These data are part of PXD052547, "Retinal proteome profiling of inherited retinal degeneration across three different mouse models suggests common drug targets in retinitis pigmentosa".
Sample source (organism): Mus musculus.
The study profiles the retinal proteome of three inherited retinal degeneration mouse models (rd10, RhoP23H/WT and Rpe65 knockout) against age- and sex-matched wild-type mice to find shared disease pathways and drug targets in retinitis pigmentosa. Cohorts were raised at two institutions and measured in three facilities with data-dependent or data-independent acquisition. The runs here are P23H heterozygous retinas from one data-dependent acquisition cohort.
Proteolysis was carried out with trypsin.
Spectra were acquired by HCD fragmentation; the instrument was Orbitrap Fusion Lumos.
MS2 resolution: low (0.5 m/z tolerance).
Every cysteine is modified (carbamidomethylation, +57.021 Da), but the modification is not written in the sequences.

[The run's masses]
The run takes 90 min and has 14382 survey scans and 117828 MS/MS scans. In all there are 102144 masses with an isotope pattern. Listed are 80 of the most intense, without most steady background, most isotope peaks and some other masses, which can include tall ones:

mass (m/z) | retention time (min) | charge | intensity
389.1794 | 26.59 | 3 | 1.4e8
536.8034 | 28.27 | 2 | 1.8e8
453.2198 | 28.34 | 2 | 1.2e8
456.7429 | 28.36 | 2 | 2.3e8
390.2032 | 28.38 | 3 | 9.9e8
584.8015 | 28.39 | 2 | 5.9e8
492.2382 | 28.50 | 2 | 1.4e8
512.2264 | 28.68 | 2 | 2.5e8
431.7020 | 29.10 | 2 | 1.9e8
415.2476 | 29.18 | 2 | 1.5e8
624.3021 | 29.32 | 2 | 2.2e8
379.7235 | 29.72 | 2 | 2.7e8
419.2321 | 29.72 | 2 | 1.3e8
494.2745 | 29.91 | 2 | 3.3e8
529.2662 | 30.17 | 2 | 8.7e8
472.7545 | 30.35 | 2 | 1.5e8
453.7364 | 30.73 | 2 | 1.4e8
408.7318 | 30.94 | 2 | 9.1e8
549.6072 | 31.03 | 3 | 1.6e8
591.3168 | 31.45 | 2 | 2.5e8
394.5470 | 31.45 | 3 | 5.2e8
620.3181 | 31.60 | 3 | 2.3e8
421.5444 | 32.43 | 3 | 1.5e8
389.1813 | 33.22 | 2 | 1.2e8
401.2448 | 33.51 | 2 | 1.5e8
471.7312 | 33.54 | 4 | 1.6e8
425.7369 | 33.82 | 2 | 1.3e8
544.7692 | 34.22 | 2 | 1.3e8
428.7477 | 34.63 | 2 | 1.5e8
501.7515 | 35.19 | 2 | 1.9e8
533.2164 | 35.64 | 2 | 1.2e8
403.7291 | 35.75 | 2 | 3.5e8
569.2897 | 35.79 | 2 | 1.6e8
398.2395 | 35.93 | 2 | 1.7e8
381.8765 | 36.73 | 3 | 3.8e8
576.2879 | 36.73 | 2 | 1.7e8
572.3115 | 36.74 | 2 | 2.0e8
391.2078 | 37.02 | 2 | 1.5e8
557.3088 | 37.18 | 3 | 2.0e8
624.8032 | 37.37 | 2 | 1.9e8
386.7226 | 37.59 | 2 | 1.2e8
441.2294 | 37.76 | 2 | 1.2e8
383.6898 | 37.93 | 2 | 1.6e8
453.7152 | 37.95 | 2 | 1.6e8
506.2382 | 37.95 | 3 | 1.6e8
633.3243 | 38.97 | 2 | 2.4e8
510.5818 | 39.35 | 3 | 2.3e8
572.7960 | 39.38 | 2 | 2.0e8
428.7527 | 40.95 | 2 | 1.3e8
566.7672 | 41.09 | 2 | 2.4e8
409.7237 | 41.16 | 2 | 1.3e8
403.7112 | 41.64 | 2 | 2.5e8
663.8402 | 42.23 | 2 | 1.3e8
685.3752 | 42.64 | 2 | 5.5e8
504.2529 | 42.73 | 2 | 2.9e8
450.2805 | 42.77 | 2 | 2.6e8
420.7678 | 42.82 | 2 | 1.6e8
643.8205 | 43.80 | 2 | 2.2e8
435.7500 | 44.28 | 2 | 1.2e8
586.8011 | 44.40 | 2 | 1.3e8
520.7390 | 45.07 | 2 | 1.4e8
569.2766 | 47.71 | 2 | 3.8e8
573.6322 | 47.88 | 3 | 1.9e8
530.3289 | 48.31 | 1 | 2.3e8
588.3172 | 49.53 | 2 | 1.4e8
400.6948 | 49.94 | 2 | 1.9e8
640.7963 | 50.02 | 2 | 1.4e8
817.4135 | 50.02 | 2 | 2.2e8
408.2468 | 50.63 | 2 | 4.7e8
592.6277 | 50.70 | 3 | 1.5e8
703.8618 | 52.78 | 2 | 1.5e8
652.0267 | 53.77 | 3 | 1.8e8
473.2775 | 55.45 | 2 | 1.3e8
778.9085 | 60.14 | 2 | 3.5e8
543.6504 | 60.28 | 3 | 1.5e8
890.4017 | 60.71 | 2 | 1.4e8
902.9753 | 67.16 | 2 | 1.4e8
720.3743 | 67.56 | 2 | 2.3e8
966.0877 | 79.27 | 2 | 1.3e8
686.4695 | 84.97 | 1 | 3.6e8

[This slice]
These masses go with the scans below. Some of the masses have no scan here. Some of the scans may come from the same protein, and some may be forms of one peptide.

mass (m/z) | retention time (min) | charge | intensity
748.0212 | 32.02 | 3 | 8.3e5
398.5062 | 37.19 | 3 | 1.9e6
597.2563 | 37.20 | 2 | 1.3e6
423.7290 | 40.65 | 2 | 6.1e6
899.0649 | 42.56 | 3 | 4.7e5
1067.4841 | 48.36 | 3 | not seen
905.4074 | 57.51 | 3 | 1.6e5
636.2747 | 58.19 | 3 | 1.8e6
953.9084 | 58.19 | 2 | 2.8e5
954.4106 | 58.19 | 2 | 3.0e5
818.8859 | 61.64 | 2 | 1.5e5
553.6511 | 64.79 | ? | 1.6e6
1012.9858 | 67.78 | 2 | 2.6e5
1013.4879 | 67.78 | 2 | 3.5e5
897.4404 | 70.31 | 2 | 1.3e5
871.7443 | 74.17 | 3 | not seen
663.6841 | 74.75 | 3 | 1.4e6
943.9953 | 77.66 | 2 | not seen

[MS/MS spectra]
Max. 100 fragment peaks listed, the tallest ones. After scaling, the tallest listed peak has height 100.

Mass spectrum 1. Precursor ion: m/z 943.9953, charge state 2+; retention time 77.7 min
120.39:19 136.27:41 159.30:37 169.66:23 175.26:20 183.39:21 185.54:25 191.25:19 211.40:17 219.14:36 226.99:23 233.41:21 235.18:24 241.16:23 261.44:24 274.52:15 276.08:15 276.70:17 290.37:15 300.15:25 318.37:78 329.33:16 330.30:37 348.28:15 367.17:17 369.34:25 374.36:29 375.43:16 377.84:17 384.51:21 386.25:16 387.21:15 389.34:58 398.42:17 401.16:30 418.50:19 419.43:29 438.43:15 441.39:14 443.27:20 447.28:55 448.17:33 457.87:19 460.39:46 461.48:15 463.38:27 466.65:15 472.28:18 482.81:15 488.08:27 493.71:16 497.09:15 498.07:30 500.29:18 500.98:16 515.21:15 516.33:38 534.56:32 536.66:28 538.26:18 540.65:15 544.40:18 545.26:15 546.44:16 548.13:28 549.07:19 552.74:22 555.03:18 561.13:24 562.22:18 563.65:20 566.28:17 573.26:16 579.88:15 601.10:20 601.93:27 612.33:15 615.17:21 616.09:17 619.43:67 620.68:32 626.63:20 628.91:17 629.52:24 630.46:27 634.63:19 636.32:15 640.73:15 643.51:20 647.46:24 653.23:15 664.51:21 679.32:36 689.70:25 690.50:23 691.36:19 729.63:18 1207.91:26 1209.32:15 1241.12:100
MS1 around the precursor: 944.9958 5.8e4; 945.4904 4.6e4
ID: FLWSLPVAPAACEALNK, low, 40%; none of these, low, 60%
Source protein: Homeobox protein SIX6 (Six6, Q9QZ28), if the peptide is right
Annotation: immonium W 159.30 | a2 233.41 | y2 or b2 261.44 | y3 374.36 | a3 419.43 | b3 447.28 | b4-H2O 516.33 | b4 534.56 | a5 619.43 | b5-H2O 629.52 | b5 647.46 | y12 1241.12

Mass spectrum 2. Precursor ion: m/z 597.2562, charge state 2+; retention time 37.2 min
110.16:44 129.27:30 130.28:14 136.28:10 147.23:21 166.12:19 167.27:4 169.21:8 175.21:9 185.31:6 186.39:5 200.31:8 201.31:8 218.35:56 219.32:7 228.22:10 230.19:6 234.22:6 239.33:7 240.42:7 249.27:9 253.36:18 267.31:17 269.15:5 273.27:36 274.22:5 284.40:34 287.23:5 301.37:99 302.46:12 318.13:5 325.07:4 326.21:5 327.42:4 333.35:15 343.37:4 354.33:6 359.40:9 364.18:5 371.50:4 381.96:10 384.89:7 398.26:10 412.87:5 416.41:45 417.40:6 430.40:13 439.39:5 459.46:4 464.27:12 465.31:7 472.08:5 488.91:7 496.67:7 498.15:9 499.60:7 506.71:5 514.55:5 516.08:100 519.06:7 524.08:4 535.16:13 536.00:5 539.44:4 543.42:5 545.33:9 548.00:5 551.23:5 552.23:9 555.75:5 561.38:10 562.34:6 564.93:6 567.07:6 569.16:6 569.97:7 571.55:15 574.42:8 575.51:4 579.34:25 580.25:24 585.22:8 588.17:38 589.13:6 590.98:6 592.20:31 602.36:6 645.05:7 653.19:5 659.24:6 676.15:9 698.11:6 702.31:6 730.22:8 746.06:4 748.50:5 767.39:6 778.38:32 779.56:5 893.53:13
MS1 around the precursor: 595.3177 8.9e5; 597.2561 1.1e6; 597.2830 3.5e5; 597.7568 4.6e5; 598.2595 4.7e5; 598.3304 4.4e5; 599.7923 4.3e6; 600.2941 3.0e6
ID: YHDWGAMDAK, very high, 99%
Source protein: Gamma-crystallin A (Cryga, P04345)
Annotation: immonium H 110.16 | y1-H2O 129.27 | y1 147.23 | y2-H2O 200.31 | y2 218.35 | a2 273.27 | b2 301.37 | y3 333.35 | b3-H2O 398.26 | b3 416.41 | b3 M+1 417.40 | y4 464.27 | y9++ 516.08 | y5 535.16 | y5 M+1 536.00 | parent-H2O++ 588.17 | y6 592.20 | b4 602.36 | b5 659.24 | b6 730.22 | y7 778.38 | y7 M+1 779.56 | y8 893.53

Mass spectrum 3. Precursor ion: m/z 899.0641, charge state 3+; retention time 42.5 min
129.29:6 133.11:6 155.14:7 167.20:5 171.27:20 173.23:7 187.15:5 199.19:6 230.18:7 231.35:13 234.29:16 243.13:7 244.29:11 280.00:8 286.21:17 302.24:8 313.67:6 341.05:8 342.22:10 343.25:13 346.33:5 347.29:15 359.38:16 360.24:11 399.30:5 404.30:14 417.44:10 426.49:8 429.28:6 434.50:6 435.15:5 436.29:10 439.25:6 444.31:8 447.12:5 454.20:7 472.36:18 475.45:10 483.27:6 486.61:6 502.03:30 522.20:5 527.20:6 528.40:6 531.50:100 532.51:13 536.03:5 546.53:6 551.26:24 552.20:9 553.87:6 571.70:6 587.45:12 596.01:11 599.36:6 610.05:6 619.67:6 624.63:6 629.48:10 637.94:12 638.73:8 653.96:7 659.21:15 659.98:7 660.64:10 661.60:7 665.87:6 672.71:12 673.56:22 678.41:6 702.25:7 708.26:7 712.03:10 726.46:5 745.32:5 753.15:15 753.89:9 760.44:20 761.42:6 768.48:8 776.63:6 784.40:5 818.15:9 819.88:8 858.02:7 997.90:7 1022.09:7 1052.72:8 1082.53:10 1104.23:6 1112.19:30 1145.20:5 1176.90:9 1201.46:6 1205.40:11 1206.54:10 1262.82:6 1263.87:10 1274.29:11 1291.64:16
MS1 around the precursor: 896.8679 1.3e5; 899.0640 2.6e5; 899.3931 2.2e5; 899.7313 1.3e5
ID: IGDGEDDETEECAGDVNQTKPSLSK as its M+1 isotope, low, 45%; IGDGEDDETEECAGDVN(+0.98)QTKPSLSK, very low, 20%; IGDGEDDETEECAGDVNQ(+0.98)TKPSLSK, very low, 15%; none of these, very low, 20%
Source protein: C-Jun-amino-terminal kinase-interacting protein 3 (Mapk8ip3, Q9ESN9)
Annotation under the best match: y1-H2O 129.29 | b2 171.27 | y2 234.29 | b3 286.21 | b4 343.25 | y3 347.29 | y4-NH3 417.44 | y4 434.50 | b5-H2O 454.20 | b5 472.36 | y9++ 502.03 | y5 531.50 | y5 M+1 532.51 | b6 587.45 | b11++ 596.01 | y14++ 753.15 | y7 760.44 | y7 M+1 761.42 | b20++ 1082.53 | y20++ 1112.19 | y21++ 1176.90 | y22++ 1205.40 | y23++ 1262.82

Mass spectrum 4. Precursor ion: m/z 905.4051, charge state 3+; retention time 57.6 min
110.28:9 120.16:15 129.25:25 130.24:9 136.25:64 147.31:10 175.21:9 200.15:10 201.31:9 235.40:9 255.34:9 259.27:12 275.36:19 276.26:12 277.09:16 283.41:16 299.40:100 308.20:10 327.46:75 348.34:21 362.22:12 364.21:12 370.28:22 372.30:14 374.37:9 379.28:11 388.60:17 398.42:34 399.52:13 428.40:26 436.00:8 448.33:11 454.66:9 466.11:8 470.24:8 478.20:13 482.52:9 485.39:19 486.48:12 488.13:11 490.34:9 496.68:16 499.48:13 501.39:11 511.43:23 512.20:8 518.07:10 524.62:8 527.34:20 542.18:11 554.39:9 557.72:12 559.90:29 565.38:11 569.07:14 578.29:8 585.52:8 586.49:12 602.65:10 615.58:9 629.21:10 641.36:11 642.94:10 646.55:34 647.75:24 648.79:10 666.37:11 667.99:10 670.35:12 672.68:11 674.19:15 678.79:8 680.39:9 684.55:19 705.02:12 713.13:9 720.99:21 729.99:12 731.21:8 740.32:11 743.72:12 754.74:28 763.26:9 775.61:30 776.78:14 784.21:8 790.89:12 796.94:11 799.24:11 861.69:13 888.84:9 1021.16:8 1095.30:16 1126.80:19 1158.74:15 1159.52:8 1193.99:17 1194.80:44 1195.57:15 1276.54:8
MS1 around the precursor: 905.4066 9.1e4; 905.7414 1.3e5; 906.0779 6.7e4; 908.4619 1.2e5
ID: YYAEM(+15.99)CASPGQSDTTFLEEELKK as its M+1 isotope, high, 85%; none of these, very low, 15%
Source protein: Glucose 1,6-bisphosphate synthase (Pgm2l1, Q8CAA7)
Annotation: immonium F 120.16 | y1-H2O 129.25 | immonium Y 136.25 | y1 147.31 | y2 275.36 | a2 299.40 | b2 327.46 | y3 or y6++ 388.60 | b3 398.42 | b3 M+1 399.52 | b4 527.34 | y5 646.55 | b13-H2O++ or y19+++ 729.99 | y6 775.61 | y6 M+1 776.78 | y15++ 861.69 | y20++ 1158.74

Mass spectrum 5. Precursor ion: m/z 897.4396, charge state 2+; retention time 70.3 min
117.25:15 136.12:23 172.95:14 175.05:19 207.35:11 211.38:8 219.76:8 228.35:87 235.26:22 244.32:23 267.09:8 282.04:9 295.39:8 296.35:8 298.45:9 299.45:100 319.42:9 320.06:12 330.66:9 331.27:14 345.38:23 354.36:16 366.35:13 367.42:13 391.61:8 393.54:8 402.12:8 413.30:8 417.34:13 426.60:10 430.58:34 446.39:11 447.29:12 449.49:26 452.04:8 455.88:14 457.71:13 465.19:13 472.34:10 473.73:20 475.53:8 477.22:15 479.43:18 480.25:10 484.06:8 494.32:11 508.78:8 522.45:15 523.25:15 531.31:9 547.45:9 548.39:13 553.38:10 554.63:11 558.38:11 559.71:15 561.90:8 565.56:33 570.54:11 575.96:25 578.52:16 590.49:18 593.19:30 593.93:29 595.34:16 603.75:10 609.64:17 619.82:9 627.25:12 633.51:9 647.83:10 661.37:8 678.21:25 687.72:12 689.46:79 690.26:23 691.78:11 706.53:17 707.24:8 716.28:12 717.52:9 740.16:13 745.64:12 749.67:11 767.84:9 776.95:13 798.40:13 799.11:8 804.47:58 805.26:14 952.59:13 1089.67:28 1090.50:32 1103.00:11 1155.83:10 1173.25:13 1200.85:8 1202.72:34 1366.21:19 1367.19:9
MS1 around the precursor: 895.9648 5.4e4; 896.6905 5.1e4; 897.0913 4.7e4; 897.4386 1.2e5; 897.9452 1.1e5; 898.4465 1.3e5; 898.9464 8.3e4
ID: DQSDFVGQTVELGELR as its M+1 isotope, very low, 25%; none of these, moderate, 75%
Source protein: Cyclin-G-associated kinase (Gak, Q99KY4), if the peptide is right
Annotation: y1 175.05 | b3 331.27 | y3 417.34 | b5 593.19 | y6 716.28 | y7-NH3 798.40

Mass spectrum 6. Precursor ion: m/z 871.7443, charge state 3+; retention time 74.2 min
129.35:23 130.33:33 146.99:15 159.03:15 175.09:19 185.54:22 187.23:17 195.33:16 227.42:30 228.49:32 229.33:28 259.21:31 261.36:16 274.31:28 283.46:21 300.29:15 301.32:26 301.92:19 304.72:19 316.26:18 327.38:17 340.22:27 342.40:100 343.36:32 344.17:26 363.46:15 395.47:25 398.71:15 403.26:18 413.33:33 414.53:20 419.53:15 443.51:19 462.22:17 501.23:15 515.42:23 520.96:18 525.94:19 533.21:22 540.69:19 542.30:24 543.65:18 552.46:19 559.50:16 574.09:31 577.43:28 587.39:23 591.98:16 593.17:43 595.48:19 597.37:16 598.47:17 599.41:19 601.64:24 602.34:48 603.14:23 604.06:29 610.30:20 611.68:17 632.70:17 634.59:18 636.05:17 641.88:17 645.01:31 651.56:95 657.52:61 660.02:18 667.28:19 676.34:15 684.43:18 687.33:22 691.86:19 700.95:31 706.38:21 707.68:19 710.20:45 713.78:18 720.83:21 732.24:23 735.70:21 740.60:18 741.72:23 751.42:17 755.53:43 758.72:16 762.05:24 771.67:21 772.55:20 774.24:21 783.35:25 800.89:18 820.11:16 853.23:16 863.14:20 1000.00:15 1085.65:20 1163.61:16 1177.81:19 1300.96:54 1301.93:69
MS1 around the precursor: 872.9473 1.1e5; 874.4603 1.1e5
ID: not identified

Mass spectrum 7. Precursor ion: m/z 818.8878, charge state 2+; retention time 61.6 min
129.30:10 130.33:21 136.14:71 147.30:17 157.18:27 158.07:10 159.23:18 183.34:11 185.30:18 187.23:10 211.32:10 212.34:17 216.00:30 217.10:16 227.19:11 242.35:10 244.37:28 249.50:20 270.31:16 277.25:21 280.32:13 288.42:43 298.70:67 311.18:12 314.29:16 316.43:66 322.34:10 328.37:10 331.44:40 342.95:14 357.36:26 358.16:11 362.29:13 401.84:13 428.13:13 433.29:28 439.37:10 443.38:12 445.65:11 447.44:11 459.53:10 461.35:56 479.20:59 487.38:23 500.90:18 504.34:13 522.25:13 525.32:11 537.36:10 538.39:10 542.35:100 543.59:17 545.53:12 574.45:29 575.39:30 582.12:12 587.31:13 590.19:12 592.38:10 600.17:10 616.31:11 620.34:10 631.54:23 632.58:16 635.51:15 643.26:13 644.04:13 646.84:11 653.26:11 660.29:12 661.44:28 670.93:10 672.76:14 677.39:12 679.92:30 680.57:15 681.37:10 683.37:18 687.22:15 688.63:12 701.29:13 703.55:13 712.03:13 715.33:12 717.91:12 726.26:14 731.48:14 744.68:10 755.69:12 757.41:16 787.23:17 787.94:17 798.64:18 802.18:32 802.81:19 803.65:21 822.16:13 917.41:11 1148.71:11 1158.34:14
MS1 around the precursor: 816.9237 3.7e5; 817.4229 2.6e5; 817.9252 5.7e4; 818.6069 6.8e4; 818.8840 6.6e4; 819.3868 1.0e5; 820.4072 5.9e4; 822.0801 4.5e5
ID: EWYLQDPYPNPSK, very high, 99%
Source protein: Homeobox protein SIX6 (Six6, Q9QZ28) (or a close relative)
Annotation: y1-H2O 129.30 | immonium Y 136.14 | y1 147.30 | immonium W 159.23 | a2 288.42 | b2 316.43 | y3 331.44 | y8++ 459.53 | b3-H2O 461.35 | b3 479.20 | y5 542.35 | b4-H2O 574.45 | b4 592.38 | b5-NH3 703.55 | y8 917.41

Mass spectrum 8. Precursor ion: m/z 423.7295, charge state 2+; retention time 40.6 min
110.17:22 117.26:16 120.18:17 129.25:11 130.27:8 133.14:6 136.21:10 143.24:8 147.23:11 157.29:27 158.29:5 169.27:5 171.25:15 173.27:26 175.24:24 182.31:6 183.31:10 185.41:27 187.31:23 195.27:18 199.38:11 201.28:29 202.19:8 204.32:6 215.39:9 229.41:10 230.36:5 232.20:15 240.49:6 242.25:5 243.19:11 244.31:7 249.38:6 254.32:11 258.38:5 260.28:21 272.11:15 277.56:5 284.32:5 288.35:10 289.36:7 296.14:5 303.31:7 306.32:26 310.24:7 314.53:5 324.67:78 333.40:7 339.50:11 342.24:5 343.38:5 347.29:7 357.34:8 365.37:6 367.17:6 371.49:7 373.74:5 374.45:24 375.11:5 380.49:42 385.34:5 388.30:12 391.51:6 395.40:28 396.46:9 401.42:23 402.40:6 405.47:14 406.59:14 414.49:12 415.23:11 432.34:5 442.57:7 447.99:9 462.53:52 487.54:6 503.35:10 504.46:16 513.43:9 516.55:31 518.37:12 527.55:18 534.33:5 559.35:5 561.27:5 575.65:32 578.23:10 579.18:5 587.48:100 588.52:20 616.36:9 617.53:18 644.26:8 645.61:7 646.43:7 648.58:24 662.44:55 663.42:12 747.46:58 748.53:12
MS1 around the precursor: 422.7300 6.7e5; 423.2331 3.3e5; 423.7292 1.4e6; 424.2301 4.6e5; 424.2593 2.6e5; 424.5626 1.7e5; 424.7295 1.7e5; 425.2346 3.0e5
ID: SPSLGVMR, very high, 99%
Source protein: Fructosamine-3-kinase (Fn3k, Q9ER35)
Annotation: a2 or y1-H2O 157.29 | y1 175.24 | b2 185.41 | b3-H2O 254.32 | y2-H2O or y5++ 288.35 | y2 306.32 | y7++ 380.49 | b4 385.34 | y3 405.47 | b5 442.57 | y4 462.53 | y5 575.65 | y6-NH3 645.61 | y6 662.44 | y6 M+1 663.42

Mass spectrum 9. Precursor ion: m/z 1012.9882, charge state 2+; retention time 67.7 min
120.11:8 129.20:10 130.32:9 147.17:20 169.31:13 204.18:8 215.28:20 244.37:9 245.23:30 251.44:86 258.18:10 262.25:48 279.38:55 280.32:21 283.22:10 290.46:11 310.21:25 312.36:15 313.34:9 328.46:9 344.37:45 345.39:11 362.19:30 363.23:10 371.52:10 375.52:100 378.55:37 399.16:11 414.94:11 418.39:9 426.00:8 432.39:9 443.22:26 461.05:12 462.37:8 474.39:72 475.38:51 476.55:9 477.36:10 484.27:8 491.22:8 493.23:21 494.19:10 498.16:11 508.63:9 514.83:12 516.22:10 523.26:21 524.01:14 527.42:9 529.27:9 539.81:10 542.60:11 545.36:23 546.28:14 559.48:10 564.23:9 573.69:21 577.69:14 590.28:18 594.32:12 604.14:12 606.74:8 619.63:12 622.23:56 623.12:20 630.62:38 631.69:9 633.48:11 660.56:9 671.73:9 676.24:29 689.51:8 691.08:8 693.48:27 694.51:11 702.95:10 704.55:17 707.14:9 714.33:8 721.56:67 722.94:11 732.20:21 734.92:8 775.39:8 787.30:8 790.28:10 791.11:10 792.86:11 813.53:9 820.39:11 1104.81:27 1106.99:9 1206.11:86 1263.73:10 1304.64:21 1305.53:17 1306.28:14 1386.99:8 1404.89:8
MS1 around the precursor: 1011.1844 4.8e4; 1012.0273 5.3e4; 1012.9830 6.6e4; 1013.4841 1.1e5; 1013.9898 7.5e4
ID: MFVDEVVTGQECGVVLDK, very high, 99%
Source protein: Alanine--tRNA ligase, cytoplasmic (Aars1, Q8BGQ7)
Annotation: immonium F 120.11 | y1 147.17 | y2-H2O 244.37 | a2 251.44 | y2 262.25 | b2 279.38 | y3 375.52 | b3 378.55 | y4 474.39 | b4 493.23 | y5 573.69 | b5 622.23 | b5 M+1 623.12 | y6 630.62 | y6 M+1 631.69 | b6 721.56 | y10 1104.81 | y13-NH3 1386.99

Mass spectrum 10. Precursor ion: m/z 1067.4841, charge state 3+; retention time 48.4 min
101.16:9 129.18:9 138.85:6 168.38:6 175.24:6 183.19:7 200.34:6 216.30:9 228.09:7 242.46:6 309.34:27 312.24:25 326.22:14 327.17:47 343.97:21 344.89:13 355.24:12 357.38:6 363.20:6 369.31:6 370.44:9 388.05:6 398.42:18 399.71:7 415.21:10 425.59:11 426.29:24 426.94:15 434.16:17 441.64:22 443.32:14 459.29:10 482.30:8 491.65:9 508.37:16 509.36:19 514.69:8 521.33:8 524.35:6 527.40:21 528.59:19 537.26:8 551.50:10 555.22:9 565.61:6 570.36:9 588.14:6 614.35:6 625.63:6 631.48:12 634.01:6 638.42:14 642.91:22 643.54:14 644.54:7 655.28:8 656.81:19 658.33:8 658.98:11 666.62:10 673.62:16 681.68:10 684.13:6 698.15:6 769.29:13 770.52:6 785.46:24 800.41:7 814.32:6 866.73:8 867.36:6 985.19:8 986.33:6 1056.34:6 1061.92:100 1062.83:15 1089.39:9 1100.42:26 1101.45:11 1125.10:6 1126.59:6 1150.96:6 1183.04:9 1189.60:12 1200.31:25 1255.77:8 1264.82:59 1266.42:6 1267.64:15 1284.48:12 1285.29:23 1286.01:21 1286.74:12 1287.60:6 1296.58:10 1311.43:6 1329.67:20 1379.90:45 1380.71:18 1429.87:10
ID: QSQVTEEEAAAAQTEGPSTPSSFPAQ(+0.98)EEHR, very low, 35%; QSQVTEEEAAAAQ(+0.98)TEGPSTPSSFPAQEEHR, very low, 25%; QSQVTEEEAAAAQTEGPSTPSSFPAQEEHR as its M+1 isotope, very low, 15%; none of these, very low, 25%
Source protein: A-kinase anchor protein 12 (Akap12, Q9WTQ5), if the peptide is right
Annotation under the best match: a1 101.16 | y1 175.24 | b2 216.30 | y2 312.24 | b3-H2O 326.22 | b3-NH3 327.17 | b4-NH3 426.29 | b4 443.32 | b5-NH3 527.40 | y9++ 551.50 | y4 570.36 | y11++ 643.54 | b6 673.62 | b7-NH3 785.46 | y7 867.36 | parent-H2O+++ 1061.92 | y21++ 1100.42 | y23++ 1200.31 | y24-H2O++ 1255.77 | y24++ 1264.82 | y11-H2O 1267.64 | y26++ 1379.90

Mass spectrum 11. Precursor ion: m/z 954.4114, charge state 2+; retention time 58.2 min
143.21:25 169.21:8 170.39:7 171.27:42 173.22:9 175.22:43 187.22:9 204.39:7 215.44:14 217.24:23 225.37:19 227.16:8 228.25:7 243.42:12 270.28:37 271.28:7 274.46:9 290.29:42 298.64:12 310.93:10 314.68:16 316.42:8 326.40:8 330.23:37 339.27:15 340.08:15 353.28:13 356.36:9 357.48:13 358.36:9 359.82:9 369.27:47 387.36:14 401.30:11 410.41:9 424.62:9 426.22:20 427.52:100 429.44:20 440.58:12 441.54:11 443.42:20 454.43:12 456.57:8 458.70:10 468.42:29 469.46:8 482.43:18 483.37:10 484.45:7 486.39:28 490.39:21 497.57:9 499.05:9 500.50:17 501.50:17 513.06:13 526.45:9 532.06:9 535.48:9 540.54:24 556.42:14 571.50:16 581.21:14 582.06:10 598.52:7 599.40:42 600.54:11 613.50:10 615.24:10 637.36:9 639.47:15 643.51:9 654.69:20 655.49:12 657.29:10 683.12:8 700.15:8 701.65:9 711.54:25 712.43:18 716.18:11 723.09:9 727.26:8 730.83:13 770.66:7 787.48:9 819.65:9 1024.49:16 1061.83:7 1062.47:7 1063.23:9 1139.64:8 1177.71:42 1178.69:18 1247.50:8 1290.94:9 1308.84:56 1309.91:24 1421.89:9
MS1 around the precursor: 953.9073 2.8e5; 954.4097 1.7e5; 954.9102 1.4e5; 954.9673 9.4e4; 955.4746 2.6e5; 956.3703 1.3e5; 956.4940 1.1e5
ID: GLVSELMDDCSCIHDR as its M+1 isotope, very high, 99%
Source protein: Gamma-crystallin A (Cryga, P04345)
Annotation: a2 143.21 | b2 171.27 | y1 175.22 | b3 270.28 | y2 290.29 | b4-H2O 339.27 | b4 357.48 | y3-NH3 410.41 | y3 427.52 | b5-H2O 468.42 | b5-H2O M+1 469.46 | b5 486.39 | y8++ 532.06 | y4 540.54 | a6 571.50 | b6 599.40 | b6 M+1 600.54 | y11++ 711.54 | y6-NH3 770.66 | y6 787.48 | y13++ 819.65 | y8 1062.47 | y9 1177.71 | y9 M+1 1178.69 | y10 1308.84 | y10 M+1 1309.91 | y11 1421.89

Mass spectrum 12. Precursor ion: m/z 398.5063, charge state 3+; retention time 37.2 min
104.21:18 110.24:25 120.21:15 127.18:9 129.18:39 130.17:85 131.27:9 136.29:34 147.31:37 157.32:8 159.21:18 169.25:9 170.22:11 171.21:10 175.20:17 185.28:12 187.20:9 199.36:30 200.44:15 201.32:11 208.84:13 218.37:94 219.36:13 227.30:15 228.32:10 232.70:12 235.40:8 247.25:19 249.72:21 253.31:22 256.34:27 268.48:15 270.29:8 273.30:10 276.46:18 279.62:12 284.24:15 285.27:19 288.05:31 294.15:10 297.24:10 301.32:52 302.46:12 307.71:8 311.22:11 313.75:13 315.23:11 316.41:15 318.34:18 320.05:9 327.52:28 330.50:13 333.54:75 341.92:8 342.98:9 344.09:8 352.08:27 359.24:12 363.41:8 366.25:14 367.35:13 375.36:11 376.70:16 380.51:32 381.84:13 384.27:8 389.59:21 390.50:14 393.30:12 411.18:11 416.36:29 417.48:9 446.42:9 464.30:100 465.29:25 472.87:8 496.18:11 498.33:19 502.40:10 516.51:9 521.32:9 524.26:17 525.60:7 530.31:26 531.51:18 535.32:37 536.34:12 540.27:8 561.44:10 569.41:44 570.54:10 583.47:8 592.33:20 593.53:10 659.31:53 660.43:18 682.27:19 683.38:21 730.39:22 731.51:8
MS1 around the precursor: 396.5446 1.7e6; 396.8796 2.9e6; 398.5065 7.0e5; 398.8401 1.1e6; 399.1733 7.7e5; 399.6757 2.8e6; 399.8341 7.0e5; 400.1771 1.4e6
The same neutral mass as scan 2, in a different charge state and at about the same time. Recurring here: that scan's b5, b6, y1, y2, y3, y4, y5 and y6.
ID: YHDWGAMDAK, very high, 99%
Source protein: Gamma-crystallin A (Cryga, P04345)
Annotation: immonium M 104.21 | immonium H 110.24 | y1-H2O 129.18 | immonium Y 136.29 | y1 147.31 | immonium W 159.21 | y2 218.37 | y5++ 268.48 | a2 273.30 | b2 301.32 | b5++ 330.50 | y3 333.54 | b3 416.36 | b3 M+1 417.48 | y4 464.30 | y4 M+1 465.29 | y5 535.32 | y5 M+1 536.34 | y6 592.33 | y6 M+1 593.53 | b5 659.31 | b5 M+1 660.43 | b6 730.39 | b6 M+1 731.51

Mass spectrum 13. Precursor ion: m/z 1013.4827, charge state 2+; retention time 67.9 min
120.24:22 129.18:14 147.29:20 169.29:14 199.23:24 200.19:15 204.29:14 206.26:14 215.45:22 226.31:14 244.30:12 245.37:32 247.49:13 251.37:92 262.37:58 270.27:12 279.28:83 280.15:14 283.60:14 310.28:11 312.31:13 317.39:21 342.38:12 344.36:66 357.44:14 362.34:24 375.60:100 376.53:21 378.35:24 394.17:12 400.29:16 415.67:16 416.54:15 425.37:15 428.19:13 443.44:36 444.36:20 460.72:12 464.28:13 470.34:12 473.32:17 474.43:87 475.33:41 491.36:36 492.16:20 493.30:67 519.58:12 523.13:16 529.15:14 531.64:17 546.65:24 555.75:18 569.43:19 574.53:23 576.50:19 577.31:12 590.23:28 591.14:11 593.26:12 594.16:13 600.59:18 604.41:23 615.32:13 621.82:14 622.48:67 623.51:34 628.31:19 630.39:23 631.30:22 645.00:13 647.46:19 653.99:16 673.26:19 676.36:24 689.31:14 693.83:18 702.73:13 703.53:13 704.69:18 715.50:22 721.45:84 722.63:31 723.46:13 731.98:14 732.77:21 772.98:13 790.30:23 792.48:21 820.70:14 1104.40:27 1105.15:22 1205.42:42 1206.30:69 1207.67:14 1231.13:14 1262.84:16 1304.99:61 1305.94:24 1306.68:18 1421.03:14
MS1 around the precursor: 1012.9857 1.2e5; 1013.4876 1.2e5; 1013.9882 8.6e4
ID: MFVDEVVTGQECGVVLDK as its M+1 isotope, moderate, 80%; MFVDEVVTGQ(+0.98)ECGVVLDK, very low, 10%
The 1 Da shift has two readings: isotope or deamidation.
Source protein: Alanine--tRNA ligase, cytoplasmic (Aars1, Q8BGQ7)
Annotation under the best match: immonium F 120.24 | y1-H2O 129.18 | y1 147.29 | y2-H2O 244.30 | a2 251.37 | y2 262.37 | b2 279.28 | y3 375.60 | y3 M+1 376.53 | b3 378.35 | y4 474.43 | b4 493.30 | b5-H2O 604.41 | b5 622.48 | b5 M+1 623.51 | y6 630.39 | y13++ 702.73 | b6-H2O 703.53 | b6 721.45 | b6 M+1 722.63 | a7 792.48 | b7 820.70 | y11 1205.42 | y12 1304.99 | y12 M+1 1305.94

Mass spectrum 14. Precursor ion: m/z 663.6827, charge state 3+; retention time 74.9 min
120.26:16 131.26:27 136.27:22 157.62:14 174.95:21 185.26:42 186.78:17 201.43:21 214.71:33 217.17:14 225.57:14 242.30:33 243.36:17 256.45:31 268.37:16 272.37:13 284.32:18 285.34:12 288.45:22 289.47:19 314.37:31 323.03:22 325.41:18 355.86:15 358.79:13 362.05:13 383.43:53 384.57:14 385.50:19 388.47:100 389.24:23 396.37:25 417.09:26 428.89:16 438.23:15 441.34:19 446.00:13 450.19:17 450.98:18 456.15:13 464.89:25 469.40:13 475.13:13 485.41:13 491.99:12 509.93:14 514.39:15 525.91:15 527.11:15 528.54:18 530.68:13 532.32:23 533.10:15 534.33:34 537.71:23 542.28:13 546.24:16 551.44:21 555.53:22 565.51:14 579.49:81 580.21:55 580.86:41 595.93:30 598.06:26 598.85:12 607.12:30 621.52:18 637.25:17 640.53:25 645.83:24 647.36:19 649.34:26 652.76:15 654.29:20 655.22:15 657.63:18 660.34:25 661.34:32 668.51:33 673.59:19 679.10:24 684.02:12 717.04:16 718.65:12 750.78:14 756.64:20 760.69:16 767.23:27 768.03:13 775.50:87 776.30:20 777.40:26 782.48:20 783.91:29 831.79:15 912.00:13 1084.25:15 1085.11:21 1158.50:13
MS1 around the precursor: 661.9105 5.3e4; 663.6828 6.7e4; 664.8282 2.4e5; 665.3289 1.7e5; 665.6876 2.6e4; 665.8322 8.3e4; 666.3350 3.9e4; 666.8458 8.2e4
ID: AIAELGIYPAVDPLDSTSR as its M+1 isotope, high, 85%; none of these, very low, 15%
Source protein: ATP synthase F(1) complex catalytic subunit beta, mitochondrial (Atp5f1b, P56480)
Annotation: immonium Y 136.27 | b2 185.26 | b3 256.45 | y7++ 388.47 | y4 450.19 | b9++ 464.89 | b6 555.53 | y5 565.51 | y11++ 579.49 | parent-H2O+++ 657.63 | b7 668.51 | y7 775.50

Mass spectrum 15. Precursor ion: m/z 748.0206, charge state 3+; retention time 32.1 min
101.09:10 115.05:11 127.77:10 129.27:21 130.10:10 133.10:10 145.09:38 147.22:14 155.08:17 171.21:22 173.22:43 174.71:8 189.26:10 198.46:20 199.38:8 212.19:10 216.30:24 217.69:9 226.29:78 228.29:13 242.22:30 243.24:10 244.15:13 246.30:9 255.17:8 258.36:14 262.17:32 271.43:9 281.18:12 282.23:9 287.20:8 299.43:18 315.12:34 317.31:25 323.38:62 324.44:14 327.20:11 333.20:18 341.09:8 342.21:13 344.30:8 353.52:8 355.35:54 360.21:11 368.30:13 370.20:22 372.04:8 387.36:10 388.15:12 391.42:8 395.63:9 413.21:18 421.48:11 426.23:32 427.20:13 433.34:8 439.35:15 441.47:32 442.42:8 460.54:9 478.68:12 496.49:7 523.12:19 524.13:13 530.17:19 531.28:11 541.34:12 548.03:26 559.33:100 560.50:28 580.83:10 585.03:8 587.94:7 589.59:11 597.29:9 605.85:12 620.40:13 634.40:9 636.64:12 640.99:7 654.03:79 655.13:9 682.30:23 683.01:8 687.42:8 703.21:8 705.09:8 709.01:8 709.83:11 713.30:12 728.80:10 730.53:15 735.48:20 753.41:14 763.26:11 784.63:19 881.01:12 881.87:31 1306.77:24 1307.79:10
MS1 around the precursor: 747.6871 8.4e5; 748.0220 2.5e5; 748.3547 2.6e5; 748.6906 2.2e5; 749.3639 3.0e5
ID: ATSGACTASQPQEAPPKPAEDK as its M+1 isotope, high, 90%
Source protein: Putative lipid scramblase CLPTM1 (Clptm1, Q8VBZ3)
Annotation: y1-H2O 129.27 | a2 145.09 | y1 147.22 | b2 173.22 | b3-H2O 242.22 | y2 262.17 | b4 317.31 | y6++ 344.30 | b5-H2O 370.20 | b5 388.15 | y3 391.42 | y8++ 441.47 | y5-H2O or y10++ 541.34 | y5 559.33 | y5 M+1 560.50 | b12++ 580.83 | y12++ 654.03 | y6 687.42 | y13-H2O++ 709.01 | y7 784.63 | y8 or b18-H2O++ 881.87 | y12 1306.77 | y12 M+1 1307.79

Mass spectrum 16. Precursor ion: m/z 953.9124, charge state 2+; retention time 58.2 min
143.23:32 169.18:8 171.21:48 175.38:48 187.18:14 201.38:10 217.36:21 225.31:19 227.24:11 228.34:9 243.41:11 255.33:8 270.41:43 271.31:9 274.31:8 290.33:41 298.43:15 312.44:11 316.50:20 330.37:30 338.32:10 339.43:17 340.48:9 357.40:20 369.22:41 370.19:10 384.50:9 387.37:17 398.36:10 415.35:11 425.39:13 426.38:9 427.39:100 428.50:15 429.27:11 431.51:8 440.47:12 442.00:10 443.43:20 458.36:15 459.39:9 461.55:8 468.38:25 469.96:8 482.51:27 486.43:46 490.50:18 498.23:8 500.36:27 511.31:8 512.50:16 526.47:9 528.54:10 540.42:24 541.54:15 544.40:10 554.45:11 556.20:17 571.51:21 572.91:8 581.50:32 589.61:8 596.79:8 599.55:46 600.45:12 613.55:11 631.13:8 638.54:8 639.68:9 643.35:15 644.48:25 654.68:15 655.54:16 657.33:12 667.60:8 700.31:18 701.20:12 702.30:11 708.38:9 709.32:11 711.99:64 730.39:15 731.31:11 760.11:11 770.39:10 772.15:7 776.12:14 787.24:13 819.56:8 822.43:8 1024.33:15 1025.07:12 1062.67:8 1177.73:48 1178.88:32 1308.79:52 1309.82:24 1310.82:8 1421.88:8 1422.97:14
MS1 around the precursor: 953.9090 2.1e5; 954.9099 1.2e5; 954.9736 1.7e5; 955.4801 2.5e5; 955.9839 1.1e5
ID: GLVSELMDDCSCIHDR, very high, 99%
Source protein: Gamma-crystallin A (Cryga, P04345)
Annotation: a2 143.23 | b2 171.21 | y1 175.38 | b3 270.41 | y2 290.33 | b4-H2O 339.43 | b4 357.40 | y3 427.39 | y3 M+1 428.50 | a5 458.36 | b5-H2O 468.38 | b5 486.43 | y4 540.42 | a6 571.51 | b6-H2O 581.50 | y9++ 589.61 | b6 599.55 | b6 M+1 600.45 | y12++ 776.12 | y13++ 819.56 | y8 1062.67 | y9 1177.73 | y9 M+1 1178.88 | y10 1308.79 | y10 M+1 1309.82 | y11 1421.88

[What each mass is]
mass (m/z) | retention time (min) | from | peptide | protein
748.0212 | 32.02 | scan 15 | ATSGACTASQPQEAPPKPAEDK as its M+1 isotope | Clptm1
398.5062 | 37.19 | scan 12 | YHDWGAMDAK | Cryga
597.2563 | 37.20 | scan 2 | YHDWGAMDAK | Cryga
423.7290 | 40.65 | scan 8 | SPSLGVMR | Fn3k
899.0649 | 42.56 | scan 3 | IGDGEDDETEECAGDVNQTKPSLSK as its M+1 isotope (modification uncertain) | Mapk8ip3
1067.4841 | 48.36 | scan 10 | QSQVTEEEAAAAQTEGPSTPSSFPAQ(+0.98)EEHR (only a guess) | Akap12, if the peptide is right
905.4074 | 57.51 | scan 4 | YYAEM(+15.99)CASPGQSDTTFLEEELKK as its M+1 isotope | Pgm2l1
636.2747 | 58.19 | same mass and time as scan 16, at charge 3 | GLVSELMDDCSCIHDR | Cryga
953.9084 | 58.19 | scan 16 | GLVSELMDDCSCIHDR | Cryga
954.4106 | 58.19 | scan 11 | GLVSELMDDCSCIHDR as its M+1 isotope | Cryga
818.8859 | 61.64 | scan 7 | EWYLQDPYPNPSK | Six6 (or a close relative)
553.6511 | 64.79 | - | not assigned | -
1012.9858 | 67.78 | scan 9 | MFVDEVVTGQECGVVLDK | Aars1
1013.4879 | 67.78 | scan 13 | MFVDEVVTGQECGVVLDK as its M+1 isotope (uncertain) | Aars1
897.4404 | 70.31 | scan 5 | DQSDFVGQTVELGELR as its M+1 isotope (only a guess) | Gak, if the peptide is right
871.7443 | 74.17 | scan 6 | not assigned | -
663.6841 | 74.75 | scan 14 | AIAELGIYPAVDPLDSTSR as its M+1 isotope | Atp5f1b
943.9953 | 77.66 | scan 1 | FLWSLPVAPAACEALNK (only a guess) | Six6, if the peptide is right

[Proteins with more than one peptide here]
- Scans 2, 11, 12 and 16: 2 peptides of Gamma-crystallin A (Cryga, P04345). These scans cover residues 100-115 and 154-163 of its 174 residues.